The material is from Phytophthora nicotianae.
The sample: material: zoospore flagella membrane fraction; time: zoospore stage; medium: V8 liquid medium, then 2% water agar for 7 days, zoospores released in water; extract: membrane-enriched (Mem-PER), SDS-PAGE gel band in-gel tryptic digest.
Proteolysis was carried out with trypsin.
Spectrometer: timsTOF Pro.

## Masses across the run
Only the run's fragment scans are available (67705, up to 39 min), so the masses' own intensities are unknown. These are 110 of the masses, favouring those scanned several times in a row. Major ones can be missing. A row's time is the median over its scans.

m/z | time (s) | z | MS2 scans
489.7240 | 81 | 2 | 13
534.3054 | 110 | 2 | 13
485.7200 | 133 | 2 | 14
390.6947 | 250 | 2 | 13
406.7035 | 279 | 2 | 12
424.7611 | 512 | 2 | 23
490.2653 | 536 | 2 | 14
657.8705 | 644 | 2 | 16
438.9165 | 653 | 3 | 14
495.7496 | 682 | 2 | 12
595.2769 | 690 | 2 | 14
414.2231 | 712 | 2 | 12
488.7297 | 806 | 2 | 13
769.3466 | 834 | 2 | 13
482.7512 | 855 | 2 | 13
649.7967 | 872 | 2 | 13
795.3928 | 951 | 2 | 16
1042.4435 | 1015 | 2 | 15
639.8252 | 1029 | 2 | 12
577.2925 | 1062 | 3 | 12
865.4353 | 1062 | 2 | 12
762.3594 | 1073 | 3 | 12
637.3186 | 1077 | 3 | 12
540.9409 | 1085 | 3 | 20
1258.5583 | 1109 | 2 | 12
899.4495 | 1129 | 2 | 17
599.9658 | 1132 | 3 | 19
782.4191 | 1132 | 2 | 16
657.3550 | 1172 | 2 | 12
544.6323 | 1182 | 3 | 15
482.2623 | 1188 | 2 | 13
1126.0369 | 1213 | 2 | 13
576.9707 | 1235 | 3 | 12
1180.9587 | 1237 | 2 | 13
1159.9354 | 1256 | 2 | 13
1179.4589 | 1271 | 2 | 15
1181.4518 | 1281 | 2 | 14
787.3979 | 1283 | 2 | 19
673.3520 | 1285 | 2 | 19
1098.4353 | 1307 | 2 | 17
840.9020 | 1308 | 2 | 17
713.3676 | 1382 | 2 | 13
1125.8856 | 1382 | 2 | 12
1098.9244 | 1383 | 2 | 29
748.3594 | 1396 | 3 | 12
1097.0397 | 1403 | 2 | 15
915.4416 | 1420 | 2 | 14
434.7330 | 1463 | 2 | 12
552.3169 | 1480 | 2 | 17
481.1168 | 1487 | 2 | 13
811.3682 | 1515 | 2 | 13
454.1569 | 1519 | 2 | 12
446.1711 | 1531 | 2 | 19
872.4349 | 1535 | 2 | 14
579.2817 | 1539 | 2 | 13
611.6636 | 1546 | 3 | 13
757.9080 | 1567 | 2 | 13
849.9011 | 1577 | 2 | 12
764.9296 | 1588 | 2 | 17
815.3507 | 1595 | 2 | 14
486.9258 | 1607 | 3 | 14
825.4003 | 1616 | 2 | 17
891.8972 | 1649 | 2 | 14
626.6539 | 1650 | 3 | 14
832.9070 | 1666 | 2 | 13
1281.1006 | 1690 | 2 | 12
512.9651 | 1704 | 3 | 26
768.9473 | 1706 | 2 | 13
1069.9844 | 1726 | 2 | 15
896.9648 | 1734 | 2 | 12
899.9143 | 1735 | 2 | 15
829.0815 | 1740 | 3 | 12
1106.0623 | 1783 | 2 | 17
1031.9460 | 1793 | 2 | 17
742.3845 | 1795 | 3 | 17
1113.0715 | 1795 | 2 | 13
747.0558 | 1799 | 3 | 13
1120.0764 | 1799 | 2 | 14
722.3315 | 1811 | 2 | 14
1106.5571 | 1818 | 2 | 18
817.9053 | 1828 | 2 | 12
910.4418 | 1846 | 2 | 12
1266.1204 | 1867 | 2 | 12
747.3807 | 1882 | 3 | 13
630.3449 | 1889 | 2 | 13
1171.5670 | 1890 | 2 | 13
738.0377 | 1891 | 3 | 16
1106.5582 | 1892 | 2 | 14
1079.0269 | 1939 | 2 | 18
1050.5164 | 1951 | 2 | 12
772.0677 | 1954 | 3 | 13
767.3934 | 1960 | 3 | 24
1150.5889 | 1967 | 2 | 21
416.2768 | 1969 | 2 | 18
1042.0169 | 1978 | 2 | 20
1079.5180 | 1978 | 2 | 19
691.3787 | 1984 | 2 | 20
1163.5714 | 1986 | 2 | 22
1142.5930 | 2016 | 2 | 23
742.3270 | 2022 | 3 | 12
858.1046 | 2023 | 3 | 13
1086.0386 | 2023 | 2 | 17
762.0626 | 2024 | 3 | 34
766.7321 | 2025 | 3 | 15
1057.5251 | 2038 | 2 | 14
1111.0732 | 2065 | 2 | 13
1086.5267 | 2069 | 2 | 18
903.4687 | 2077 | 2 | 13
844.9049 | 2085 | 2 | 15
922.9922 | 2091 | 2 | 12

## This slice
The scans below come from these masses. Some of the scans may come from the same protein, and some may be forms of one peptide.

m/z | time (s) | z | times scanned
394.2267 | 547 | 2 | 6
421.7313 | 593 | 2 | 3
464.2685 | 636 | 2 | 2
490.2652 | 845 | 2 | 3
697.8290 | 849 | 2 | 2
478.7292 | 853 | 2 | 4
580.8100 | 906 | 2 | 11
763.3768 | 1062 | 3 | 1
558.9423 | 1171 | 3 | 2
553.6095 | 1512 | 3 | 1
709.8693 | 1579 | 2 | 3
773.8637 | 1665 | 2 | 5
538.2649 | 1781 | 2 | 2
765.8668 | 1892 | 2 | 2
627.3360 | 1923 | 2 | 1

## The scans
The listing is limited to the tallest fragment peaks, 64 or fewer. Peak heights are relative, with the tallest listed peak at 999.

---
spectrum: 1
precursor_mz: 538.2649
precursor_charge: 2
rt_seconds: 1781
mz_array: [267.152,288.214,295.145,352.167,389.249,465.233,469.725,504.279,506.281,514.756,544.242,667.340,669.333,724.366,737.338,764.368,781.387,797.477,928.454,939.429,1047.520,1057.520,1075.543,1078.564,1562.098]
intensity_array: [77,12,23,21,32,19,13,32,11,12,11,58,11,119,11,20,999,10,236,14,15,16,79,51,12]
Assignments:
389.249: y3
504.279: y4
667.340: y5
724.366: y6
781.387: y7
928.454: y8
295.145: b2
352.167: b3
267.152: a2
Putative peptide: FFGGYDTLR [near certain, 99%]
Source protein: ADP/ATP translocase (AM587_10010352, W2IDF1)

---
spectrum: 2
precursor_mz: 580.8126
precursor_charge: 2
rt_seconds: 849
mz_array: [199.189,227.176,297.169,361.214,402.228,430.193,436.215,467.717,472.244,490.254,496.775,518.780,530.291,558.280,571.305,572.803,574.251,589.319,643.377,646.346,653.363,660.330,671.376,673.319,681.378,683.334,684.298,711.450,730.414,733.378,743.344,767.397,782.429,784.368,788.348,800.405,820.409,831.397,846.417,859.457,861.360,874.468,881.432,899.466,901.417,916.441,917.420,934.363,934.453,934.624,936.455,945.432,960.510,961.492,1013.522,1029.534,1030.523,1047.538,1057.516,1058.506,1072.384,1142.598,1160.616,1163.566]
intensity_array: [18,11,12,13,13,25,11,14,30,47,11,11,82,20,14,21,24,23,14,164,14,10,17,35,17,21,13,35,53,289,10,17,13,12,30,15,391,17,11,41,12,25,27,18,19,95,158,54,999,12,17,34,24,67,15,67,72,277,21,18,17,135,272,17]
Assignments:
361.214: y3
490.254: y4
589.319: y5
646.346: y6
733.378: y7
820.409: y8
934.453: y9
1047.538: y10
227.176: b2
671.376: b7
472.244: y4-18
571.305: y5-18
916.441: y9-18
917.420: y9-17
1029.534: y10-18
1030.523: y10-17
653.363: b7-18
643.377: a7
1160.616: precursor
Putative peptide: ILNSSGVEVDK [near certain, 99%]
Source protein: 60S acidic ribosomal protein P2 (AM587_10001221, W2LIJ2)

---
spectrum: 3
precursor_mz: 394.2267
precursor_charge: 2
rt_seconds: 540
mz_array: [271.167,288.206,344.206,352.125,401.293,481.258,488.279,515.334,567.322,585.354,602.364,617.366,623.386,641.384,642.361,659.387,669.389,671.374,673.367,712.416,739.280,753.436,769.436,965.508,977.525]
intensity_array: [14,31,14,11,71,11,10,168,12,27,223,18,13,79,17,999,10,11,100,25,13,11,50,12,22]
Assignments:
288.206: y2
401.293: y3
515.334: y4
602.364: y5
659.387: y6
641.384: y6-18
642.361: y6-17
712.416: y7-18
Putative peptide: GAGSNILR [near certain, 99%]
Source protein: ADP/ATP translocase (AM587_10010352, W2IDF1)

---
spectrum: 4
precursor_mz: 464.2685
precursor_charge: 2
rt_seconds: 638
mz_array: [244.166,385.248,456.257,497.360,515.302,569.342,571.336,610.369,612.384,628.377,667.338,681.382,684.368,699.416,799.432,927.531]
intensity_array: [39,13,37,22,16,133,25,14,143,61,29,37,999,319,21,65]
Assignments:
244.166: y2
628.377: y5
699.416: y6
569.342: b5
684.368: b6
610.369: y5-18
667.338: b6-17
927.531: precursor
456.257: int. ALRD
Putative peptide: DIALRDPK [near certain, 99%]
Source protein: ADP/ATP translocase (AM587_10010352, W2IDF1)

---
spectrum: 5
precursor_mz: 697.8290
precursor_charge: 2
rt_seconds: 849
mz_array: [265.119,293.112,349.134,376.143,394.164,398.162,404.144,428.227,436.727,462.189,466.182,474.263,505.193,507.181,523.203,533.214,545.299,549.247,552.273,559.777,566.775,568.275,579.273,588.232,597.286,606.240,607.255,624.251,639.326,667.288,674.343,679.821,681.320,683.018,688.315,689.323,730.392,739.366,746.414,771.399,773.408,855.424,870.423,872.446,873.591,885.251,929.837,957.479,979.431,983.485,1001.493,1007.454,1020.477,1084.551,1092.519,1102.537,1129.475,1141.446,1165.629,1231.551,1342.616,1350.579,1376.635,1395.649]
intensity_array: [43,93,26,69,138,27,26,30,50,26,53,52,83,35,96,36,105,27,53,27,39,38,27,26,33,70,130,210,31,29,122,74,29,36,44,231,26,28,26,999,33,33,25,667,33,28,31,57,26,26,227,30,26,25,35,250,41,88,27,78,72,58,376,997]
Assignments:
474.263: y4
545.299: y5
674.343: y6
771.399: y7
872.446: y8
436.727: y8^2
1001.493: y9
1102.537: y10
293.112: b2
394.164: b3
523.203: b4
624.251: b5
855.424: y8-17
983.485: y9-18
505.193: b4-18
606.240: b5-18
265.119: a2
597.286: int. PEAAVE
Putative peptide: YETETPEAAVER [near certain, 99%]
Source protein: PFU domain-containing protein (L917_15739, W2KGR3)

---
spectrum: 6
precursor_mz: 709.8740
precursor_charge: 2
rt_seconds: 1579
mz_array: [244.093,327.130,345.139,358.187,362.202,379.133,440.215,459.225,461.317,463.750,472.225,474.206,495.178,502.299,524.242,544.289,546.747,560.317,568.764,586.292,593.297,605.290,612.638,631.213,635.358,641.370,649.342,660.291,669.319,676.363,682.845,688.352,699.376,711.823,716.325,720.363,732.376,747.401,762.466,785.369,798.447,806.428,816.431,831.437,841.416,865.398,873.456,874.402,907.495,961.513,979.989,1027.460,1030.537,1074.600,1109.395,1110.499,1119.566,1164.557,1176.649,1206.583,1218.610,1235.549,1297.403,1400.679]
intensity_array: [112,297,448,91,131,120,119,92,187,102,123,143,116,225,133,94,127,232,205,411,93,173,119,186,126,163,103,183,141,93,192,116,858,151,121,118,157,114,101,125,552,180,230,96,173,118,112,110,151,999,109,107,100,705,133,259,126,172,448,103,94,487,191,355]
Assignments:
586.292: y5
699.376: y6
798.447: y7
961.513: y8
1074.600: y9
244.093: b2
345.139: b3
720.363: b6
327.130: b3-18
440.215: b4-18
Putative peptide: NETIYVLPQADR [near certain, 99%]
Source protein: Arp2/3 complex 34 kDa subunit (AM587_10002683, A0A0W8C0F7)

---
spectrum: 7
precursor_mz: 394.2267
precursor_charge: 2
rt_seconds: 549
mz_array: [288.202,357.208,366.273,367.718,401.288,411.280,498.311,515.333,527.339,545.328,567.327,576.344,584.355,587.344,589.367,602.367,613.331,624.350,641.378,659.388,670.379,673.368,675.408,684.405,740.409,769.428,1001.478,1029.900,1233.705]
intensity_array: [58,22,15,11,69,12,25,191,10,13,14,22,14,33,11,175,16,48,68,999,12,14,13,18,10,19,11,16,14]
Same precursor as scan 3 and at about the same time. Shared peaks include that scan's y2, y3, y4, y5 and y6.
Assignments:
288.202: y2
401.288: y3
515.333: y4
602.367: y5
659.388: y6
613.331: b7
498.311: y4-17
584.355: y5-18
641.378: y6-18
Putative peptide: GAGSNILR [near certain, 99%]
Source protein: ADP/ATP translocase (AM587_10010352, W2IDF1)

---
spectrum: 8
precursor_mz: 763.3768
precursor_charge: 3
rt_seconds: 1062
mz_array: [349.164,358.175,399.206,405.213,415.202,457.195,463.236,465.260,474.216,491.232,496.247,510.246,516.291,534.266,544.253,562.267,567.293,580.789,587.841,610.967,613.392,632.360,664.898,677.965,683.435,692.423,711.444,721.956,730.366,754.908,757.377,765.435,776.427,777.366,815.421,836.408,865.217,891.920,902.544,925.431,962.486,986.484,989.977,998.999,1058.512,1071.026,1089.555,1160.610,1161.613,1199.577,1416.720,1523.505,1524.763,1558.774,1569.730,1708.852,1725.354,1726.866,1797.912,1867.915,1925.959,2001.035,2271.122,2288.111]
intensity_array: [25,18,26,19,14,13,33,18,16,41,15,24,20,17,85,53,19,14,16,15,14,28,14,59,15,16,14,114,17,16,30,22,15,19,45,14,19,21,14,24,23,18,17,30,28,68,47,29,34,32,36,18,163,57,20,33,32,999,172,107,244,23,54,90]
Assignments:
632.360: y5
1089.555: y10
580.789: y11^2
1416.720: y15
1558.774: y17
815.421: y18^2
1726.866: y19
1797.912: y20
1925.959: y22
998.999: y23^2
1071.026: y25^2
491.232: b6
562.267: b7
730.366: b9
986.484: b13
1199.577: b16
1708.852: y19-18
989.977: y23-18^2
544.253: b7-18
463.236: a6
534.266: a7
757.377: precursor-18^3
Putative peptide: FGSAGAAPAAAGGAAAGAEAEKVEEK [very likely, 90%]
Source protein: 60S acidic ribosomal protein P2 (AM587_10001221, W2LIJ2)

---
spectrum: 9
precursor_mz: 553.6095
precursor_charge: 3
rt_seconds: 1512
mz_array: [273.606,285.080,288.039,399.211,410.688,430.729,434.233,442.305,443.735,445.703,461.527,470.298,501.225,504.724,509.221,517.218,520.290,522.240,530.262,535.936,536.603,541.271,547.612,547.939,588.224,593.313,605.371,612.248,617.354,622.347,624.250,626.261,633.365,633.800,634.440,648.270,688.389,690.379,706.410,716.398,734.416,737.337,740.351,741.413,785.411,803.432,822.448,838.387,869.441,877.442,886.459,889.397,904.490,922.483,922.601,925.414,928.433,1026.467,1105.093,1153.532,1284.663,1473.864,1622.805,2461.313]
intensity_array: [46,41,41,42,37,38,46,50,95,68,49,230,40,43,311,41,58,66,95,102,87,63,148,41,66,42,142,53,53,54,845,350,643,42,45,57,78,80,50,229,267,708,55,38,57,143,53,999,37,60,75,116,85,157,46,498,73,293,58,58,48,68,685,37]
Assignments:
509.221: y4
624.250: y5
737.337: y6
838.387: y7
925.414: y8
1026.467: y9
470.298: b4
633.365: b5
734.416: b6
922.483: b8
410.688: y7-18^2
504.724: y9-18^2
716.398: b6-18
803.432: b7-18
904.490: b8-18
442.305: a4
605.371: a5
547.612: precursor-18^3
547.939: precursor-17^3
Putative peptide: KDILYTSTLDC(cam)AMK [near certain, 99%]
Source protein: ADP/ATP translocase (AM587_10010352, W2IDF1)

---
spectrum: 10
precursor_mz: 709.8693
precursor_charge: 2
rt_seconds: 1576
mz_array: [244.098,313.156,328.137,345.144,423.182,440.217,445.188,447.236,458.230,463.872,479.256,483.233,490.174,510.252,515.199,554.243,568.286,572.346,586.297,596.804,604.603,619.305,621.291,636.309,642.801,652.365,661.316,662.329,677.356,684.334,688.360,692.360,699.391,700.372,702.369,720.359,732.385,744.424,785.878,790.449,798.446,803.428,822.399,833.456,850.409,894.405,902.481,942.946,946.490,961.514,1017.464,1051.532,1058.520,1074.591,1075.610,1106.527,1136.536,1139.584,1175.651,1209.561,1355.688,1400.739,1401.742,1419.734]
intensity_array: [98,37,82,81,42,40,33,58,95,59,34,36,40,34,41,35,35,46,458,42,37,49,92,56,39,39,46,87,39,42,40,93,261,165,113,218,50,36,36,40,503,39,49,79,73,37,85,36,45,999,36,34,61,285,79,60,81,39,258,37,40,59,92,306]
Same precursor as scan 6 and at about the same time. Shared peaks include scan 6's b2, b3, b6, y5, y6, y7, y8 and y9.
Assignments:
586.297: y5
699.391: y6
798.446: y7
961.514: y8
1074.591: y9
1175.651: y10
244.098: b2
345.144: b3
458.230: b4
621.291: b5
720.359: b6
833.456: b7
568.286: y5-18
440.217: b4-18
692.360: a6
Putative peptide: NETIYVLPQADR [near certain, 99%]
Source protein: Arp2/3 complex 34 kDa subunit (AM587_10002683, A0A0W8C0F7)

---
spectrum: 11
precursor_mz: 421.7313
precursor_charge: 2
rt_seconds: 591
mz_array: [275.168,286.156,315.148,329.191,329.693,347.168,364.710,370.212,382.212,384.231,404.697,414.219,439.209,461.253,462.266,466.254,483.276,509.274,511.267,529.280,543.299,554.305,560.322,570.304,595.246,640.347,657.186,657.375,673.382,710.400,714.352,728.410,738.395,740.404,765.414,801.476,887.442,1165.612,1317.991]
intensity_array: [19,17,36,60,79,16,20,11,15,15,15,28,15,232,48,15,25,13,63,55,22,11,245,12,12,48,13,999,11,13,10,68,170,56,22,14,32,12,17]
Assignments:
461.253: y3
560.322: y4
657.375: y5
329.191: y5^2
728.410: y6
364.710: y6^2
382.212: b4
543.299: y4-17
640.347: y5-17
286.156: int. VW
315.148: int. WQ
414.219: int. VWQ
511.267: int. PVWQ
Putative peptide: NAPVWQK [near certain, 99%]
Source protein: ADP/ATP translocase (AM587_10010352, W2IDF1)

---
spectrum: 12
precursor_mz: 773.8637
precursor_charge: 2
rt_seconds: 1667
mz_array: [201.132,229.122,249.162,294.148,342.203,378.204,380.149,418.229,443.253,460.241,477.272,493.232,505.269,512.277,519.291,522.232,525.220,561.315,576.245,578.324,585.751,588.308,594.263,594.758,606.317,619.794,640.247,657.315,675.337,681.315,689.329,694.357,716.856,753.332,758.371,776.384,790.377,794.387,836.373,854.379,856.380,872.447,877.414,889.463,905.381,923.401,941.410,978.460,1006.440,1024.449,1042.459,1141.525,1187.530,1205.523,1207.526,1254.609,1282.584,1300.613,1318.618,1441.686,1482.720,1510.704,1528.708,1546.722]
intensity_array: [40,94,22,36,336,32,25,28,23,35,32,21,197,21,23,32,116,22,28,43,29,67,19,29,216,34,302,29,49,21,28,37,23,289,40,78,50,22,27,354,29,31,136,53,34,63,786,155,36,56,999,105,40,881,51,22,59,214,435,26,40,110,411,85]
Assignments:
294.148: y2
525.220: y4
640.247: y5
753.332: y6
854.379: y7
941.410: y8
1042.459: y9
1205.523: y10
1318.618: y11
229.122: b2
342.203: b3
505.269: b4
606.317: b5
576.245: y5-64
689.329: y6-64
790.377: y7-64
836.373: y7-18
877.414: y8-64
923.401: y8-18
978.460: y9-64
1024.449: y9-18
1141.525: y10-64
594.263: y10-18^2
594.758: y10-17^2
1254.609: y11-64
588.308: b5-18
675.337: b6-18
776.384: b7-18
889.463: b8-18
477.272: a4
578.324: a5
1546.722: precursor
378.204: int. LYT
Putative peptide: DILYTSTLDC(cam)AM(ox)K [near certain, 99%]
Source protein: ADP/ATP translocase (AM587_10010352, W2IDF1)

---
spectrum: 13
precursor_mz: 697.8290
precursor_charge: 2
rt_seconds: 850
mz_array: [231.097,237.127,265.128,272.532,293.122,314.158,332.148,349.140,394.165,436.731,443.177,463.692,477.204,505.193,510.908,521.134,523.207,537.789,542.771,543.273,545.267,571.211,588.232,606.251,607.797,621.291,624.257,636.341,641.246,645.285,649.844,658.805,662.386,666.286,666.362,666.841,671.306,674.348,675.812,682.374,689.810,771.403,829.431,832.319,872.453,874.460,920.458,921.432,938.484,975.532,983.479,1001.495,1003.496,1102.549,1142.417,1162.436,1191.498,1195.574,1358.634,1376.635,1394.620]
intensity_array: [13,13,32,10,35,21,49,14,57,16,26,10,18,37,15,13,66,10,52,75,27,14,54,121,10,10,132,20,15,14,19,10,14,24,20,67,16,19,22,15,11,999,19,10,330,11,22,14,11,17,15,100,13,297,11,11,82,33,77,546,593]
Same precursor as scan 5 and at about the same time. The peaks in common include that scan's b4, b5, y6, y7, y8, y8^2, y9 and y10.
Assignments:
674.348: y6
771.403: y7
872.453: y8
436.731: y8^2
1001.495: y9
1102.549: y10
394.165: b3
523.207: b4
624.257: b5
983.479: y9-18
542.771: y10-18^2
505.193: b4-18
606.251: b5-18
231.097: int. ET
332.148: int. TET
Putative peptide: YETETPEAAVER [very likely, 90%]
Source protein: PFU domain-containing protein (L917_15739, W2KGR3)

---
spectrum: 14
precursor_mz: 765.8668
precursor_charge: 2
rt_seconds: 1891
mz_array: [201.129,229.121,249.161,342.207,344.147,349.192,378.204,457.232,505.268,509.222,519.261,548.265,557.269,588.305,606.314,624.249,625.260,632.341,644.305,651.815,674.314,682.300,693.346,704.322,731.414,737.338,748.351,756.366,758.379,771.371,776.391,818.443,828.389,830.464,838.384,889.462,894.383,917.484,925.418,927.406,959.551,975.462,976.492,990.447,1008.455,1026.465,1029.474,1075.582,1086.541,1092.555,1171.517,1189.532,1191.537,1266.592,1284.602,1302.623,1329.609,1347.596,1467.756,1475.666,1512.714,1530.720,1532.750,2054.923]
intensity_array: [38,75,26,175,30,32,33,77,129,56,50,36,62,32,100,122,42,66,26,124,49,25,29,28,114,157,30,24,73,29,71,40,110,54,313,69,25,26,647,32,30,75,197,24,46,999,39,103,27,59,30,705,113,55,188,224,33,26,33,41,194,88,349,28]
Relative to scan 12, this peptide measures about 15.99 Da lighter. Shared peaks include that scan's b2, b3, b4 and b5. Shifted by that mass: that scan's y4 to 509.222, y5 to 624.249, y6 to 737.338, y7 to 838.384, y8 to 925.418.
Assignments:
349.192: y3
509.222: y4
624.249: y5
737.338: y6
838.384: y7
925.418: y8
1026.465: y9
1189.532: y10
1302.623: y11
651.815: y11^2
229.121: b2
342.207: b3
505.268: b4
606.314: b5
693.346: b6
1008.455: y9-18
1171.517: y10-18
1284.602: y11-18
588.305: b5-18
776.391: b7-18
889.462: b8-18
1530.720: precursor
378.204: int. LYT
Putative peptide: DILYTSTLDC(cam)AMK [near certain, 99%]
Source protein: ADP/ATP translocase (AM587_10010352, W2IDF1)
Probably co-isolated: AIDQEFGSFENFK (2+), giving y6 771.371, y7 828.389, y8 975.462, y11 1347.596

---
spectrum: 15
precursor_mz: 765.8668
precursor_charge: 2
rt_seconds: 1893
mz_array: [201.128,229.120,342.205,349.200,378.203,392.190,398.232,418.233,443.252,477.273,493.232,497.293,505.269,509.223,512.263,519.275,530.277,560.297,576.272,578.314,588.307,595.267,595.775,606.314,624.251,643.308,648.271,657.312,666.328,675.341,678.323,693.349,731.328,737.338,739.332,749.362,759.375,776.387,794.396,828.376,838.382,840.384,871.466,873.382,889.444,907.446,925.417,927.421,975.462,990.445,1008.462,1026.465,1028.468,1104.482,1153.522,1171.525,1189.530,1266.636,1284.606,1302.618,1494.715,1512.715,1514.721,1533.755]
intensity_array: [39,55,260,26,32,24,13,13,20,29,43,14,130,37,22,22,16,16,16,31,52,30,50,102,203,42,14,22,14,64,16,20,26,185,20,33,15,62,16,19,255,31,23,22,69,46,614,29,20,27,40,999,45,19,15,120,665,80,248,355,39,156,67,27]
Same precursor as scan 14 and at about the same time. The peaks in common include that scan's y4, y5, y6, y7, y8, y9, y10 and y11.
Assignments:
509.223: y4
624.251: y5
737.338: y6
838.382: y7
925.417: y8
1026.465: y9
1189.530: y10
595.267: y10^2
1302.618: y11
229.120: b2
342.205: b3
505.269: b4
606.314: b5
693.349: b6
794.396: b7
1008.462: y9-18
1171.525: y10-18
1284.606: y11-18
588.307: b5-18
675.341: b6-18
776.387: b7-18
477.273: a4
378.203: int. LYT
Putative peptide: DILYTSTLDC(cam)AMK [near certain, 99%]
Source protein: ADP/ATP translocase (AM587_10010352, W2IDF1)

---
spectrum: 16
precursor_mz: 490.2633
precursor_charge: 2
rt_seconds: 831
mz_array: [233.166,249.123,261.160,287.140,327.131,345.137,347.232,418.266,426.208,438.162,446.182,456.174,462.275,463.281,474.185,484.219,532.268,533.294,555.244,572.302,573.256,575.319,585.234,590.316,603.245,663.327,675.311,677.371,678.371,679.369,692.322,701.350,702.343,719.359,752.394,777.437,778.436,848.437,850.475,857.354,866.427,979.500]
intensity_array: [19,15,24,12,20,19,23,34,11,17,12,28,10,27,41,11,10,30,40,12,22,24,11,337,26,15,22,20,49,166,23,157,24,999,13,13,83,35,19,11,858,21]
Assignments: none
Putative peptide: unknown

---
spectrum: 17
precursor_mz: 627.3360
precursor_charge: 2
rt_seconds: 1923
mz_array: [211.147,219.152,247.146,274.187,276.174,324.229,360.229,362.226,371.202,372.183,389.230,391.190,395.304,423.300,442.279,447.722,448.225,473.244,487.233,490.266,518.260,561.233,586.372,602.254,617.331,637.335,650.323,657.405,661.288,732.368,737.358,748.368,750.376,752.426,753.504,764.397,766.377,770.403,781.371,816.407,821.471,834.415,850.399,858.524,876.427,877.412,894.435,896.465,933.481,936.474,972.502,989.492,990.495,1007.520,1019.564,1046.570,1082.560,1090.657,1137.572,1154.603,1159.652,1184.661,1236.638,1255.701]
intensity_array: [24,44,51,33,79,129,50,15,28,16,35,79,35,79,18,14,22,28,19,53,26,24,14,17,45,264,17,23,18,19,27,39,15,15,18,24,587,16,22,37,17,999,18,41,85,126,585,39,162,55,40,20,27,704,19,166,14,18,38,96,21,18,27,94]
Assignments:
391.190: y3
490.266: y4
637.335: y5
766.377: y6
894.435: y7
447.722: y7^2
1007.520: y8
1154.603: y9
247.146: b2
360.229: b3
617.331: b5
764.397: b6
473.244: y4-17
748.368: y6-18
876.427: y7-18
877.412: y7-17
990.495: y8-17
1137.572: y9-17
219.152: a2
518.260: int. FLQE
Putative peptide: VFLQEFVDTR [near certain, 99%]
Source protein: Arp2/3 complex 34 kDa subunit (AM587_10002683, A0A0W8C0F7)

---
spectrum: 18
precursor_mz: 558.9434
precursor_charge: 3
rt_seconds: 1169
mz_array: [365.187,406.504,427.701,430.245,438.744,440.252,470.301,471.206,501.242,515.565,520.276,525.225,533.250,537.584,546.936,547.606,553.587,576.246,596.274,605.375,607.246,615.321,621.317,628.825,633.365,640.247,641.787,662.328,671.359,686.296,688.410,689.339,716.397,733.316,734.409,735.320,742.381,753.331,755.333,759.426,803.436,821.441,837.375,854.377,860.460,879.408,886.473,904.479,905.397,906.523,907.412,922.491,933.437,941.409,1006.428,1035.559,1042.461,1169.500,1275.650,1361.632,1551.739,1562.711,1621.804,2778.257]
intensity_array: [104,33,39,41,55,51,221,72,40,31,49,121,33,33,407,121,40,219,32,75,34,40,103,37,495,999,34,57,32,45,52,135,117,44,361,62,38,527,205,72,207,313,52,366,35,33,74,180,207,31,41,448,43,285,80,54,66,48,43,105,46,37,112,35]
Relative to scan 9, this peptide measures about 16.00 Da heavier. Recurring here: that scan's b4, b5, b6 and b8. Moved by the same mass: that scan's y4 to 525.225, y5 to 640.247, y6 to 753.331, y7 to 854.377, y8 to 941.409.
Assignments:
365.187: y3
525.225: y4
640.247: y5
753.331: y6
854.377: y7
941.409: y8
471.206: y8^2
1042.461: y9
470.301: b4
633.365: b5
734.409: b6
821.441: b7
922.491: b8
1035.559: b9
576.246: y5-64
735.320: y6-18
716.397: b6-18
803.436: b7-18
904.479: b8-18
Putative peptide: KDILYTSTLDC(cam)AM(ox)K [near certain, 99%]
Source protein: ADP/ATP translocase (AM587_10010352, W2IDF1)

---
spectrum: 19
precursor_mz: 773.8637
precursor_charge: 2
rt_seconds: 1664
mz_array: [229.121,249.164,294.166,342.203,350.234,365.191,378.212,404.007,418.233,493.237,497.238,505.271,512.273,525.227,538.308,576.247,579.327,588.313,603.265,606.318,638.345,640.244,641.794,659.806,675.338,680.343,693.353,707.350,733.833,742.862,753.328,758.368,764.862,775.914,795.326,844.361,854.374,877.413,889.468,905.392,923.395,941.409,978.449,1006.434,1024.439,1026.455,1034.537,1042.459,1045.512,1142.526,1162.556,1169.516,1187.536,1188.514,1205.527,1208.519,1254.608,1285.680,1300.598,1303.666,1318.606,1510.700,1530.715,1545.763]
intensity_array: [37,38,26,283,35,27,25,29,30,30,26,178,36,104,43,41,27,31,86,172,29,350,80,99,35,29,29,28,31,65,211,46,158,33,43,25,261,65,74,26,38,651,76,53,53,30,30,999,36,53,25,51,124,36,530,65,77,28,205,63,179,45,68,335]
Same precursor as scan 12 and at about the same time. Recurring here: that scan's b5, y5, y6, y7, y8, y9, y10 and y11.
Assignments:
365.191: y3
640.244: y5
753.328: y6
854.374: y7
941.409: y8
1042.459: y9
1205.527: y10
603.265: y10^2
1318.606: y11
659.806: y11^2
229.121: b2
342.203: b3
505.271: b4
606.318: b5
693.353: b6
576.247: y5-64
877.413: y8-64
923.395: y8-18
1024.439: y9-18
1188.514: y10-17
1254.608: y11-64
1300.598: y11-18
707.350: y12-18^2
588.313: b5-18
675.338: b6-18
889.468: b8-18
764.862: precursor-18^2
Putative peptide: DILYTSTLDC(cam)AM(ox)K [near certain, 99%]
Source protein: ADP/ATP translocase (AM587_10010352, W2IDF1)

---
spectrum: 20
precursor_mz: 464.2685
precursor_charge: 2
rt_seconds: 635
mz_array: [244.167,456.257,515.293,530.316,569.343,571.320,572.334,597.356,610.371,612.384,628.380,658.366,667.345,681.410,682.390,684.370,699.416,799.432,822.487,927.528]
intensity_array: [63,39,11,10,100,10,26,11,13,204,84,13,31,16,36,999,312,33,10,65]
The same precursor as scan 4 and at about the same time. Recurring here: scan 4's b5, b6, y2, y5 and y6.
Assignments:
244.167: y2
515.293: y4
628.380: y5
699.416: y6
569.343: b5
684.370: b6
610.371: y5-18
681.410: y6-18
682.390: y6-17
667.345: b6-17
927.528: precursor
456.257: int. ALRD
Putative peptide: DIALRDPK [near certain, 99%]
Source protein: ADP/ATP translocase (AM587_10010352, W2IDF1)

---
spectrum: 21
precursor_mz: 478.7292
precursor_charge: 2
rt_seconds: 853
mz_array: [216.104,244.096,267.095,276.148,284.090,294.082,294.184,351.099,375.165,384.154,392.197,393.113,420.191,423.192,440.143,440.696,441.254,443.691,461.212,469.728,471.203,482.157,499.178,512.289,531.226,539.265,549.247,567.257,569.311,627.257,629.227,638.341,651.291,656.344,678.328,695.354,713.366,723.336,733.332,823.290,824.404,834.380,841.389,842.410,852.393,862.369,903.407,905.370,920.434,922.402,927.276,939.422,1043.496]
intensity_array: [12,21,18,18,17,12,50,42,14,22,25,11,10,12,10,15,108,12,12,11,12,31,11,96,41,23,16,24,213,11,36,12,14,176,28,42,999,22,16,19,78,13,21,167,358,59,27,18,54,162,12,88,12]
Assignments:
294.184: y2
441.254: y3
512.289: y4
569.311: y5
656.344: y6
713.366: y7
842.410: y8
244.096: b2
638.341: y6-18
695.354: y7-18
824.404: y8-18
284.090: b3-17
499.178: b6-17
469.728: precursor-18^2
Putative peptide: NEGSGAFFK [near certain, 99%]
Source protein: ADP/ATP translocase (AM587_10010352, W2IDF1)

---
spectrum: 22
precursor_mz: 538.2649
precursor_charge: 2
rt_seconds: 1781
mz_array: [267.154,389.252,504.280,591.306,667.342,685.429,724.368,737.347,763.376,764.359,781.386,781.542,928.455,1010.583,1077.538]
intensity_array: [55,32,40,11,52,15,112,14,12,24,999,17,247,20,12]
Same precursor as scan 1 and at about the same time. The peaks in common include scan 1's y3, y4, y5, y6, y7 and y8.
Assignments:
389.252: y3
504.280: y4
667.342: y5
724.368: y6
781.386: y7
928.455: y8
763.376: y7-18
764.359: y7-17
Putative peptide: FFGGYDTLR [near certain, 99%]
Source protein: ADP/ATP translocase (AM587_10010352, W2IDF1)

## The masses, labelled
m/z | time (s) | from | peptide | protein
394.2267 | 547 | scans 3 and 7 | GAGSNILR | ADP/ATP translocase (W2IDF1)
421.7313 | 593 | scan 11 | NAPVWQK | ADP/ATP translocase (W2IDF1)
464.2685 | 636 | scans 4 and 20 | DIALRDPK | ADP/ATP translocase (W2IDF1)
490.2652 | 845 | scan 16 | no label | -
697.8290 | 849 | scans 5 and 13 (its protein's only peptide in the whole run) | YETETPEAAVER | PFU domain-containing protein (W2KGR3) (rests on one peptide)
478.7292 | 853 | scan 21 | NEGSGAFFK | ADP/ATP translocase (W2IDF1)
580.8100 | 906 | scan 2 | ILNSSGVEVDK | 60S acidic ribosomal protein P2 (W2LIJ2)
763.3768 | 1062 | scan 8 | FGSAGAAPAAAGGAAAGAEAEKVEEK | 60S acidic ribosomal protein P2 (W2LIJ2)
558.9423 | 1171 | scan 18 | KDILYTSTLDC(cam)AM(ox)K | ADP/ATP translocase (W2IDF1)
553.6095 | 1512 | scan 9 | KDILYTSTLDC(cam)AMK | ADP/ATP translocase (W2IDF1)
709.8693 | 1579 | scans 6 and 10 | NETIYVLPQADR | Arp2/3 complex 34 kDa subunit (A0A0W8C0F7)
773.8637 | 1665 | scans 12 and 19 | DILYTSTLDC(cam)AM(ox)K | ADP/ATP translocase (W2IDF1)
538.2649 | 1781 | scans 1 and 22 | FFGGYDTLR | ADP/ATP translocase (W2IDF1)
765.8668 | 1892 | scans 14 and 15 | DILYTSTLDC(cam)AMK | ADP/ATP translocase (W2IDF1)
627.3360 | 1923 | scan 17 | VFLQEFVDTR | Arp2/3 complex 34 kDa subunit (A0A0W8C0F7)

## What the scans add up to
- Scans 1, 3, 4, 7, 9, 11, 12, 14, 15, 18, 19, 20, 21 and 22: 7 peptides of ADP/ATP translocase (AM587_10010352, W2IDF1). These scans cover residues 203-226, 258-271 and 275-291 of its 310 residues.
- Scans 2 and 8: 2 peptides of 60S acidic ribosomal protein P2 (AM587_10001221, W2LIJ2). These scans cover residues 26-36 and 65-90 of its 113 residues.
- Scans 6, 10 and 17: 2 peptides of Arp2/3 complex 34 kDa subunit (AM587_10002683, A0A0W8C0F7). These scans cover residues 148-159 and 179-188 of its 303 residues.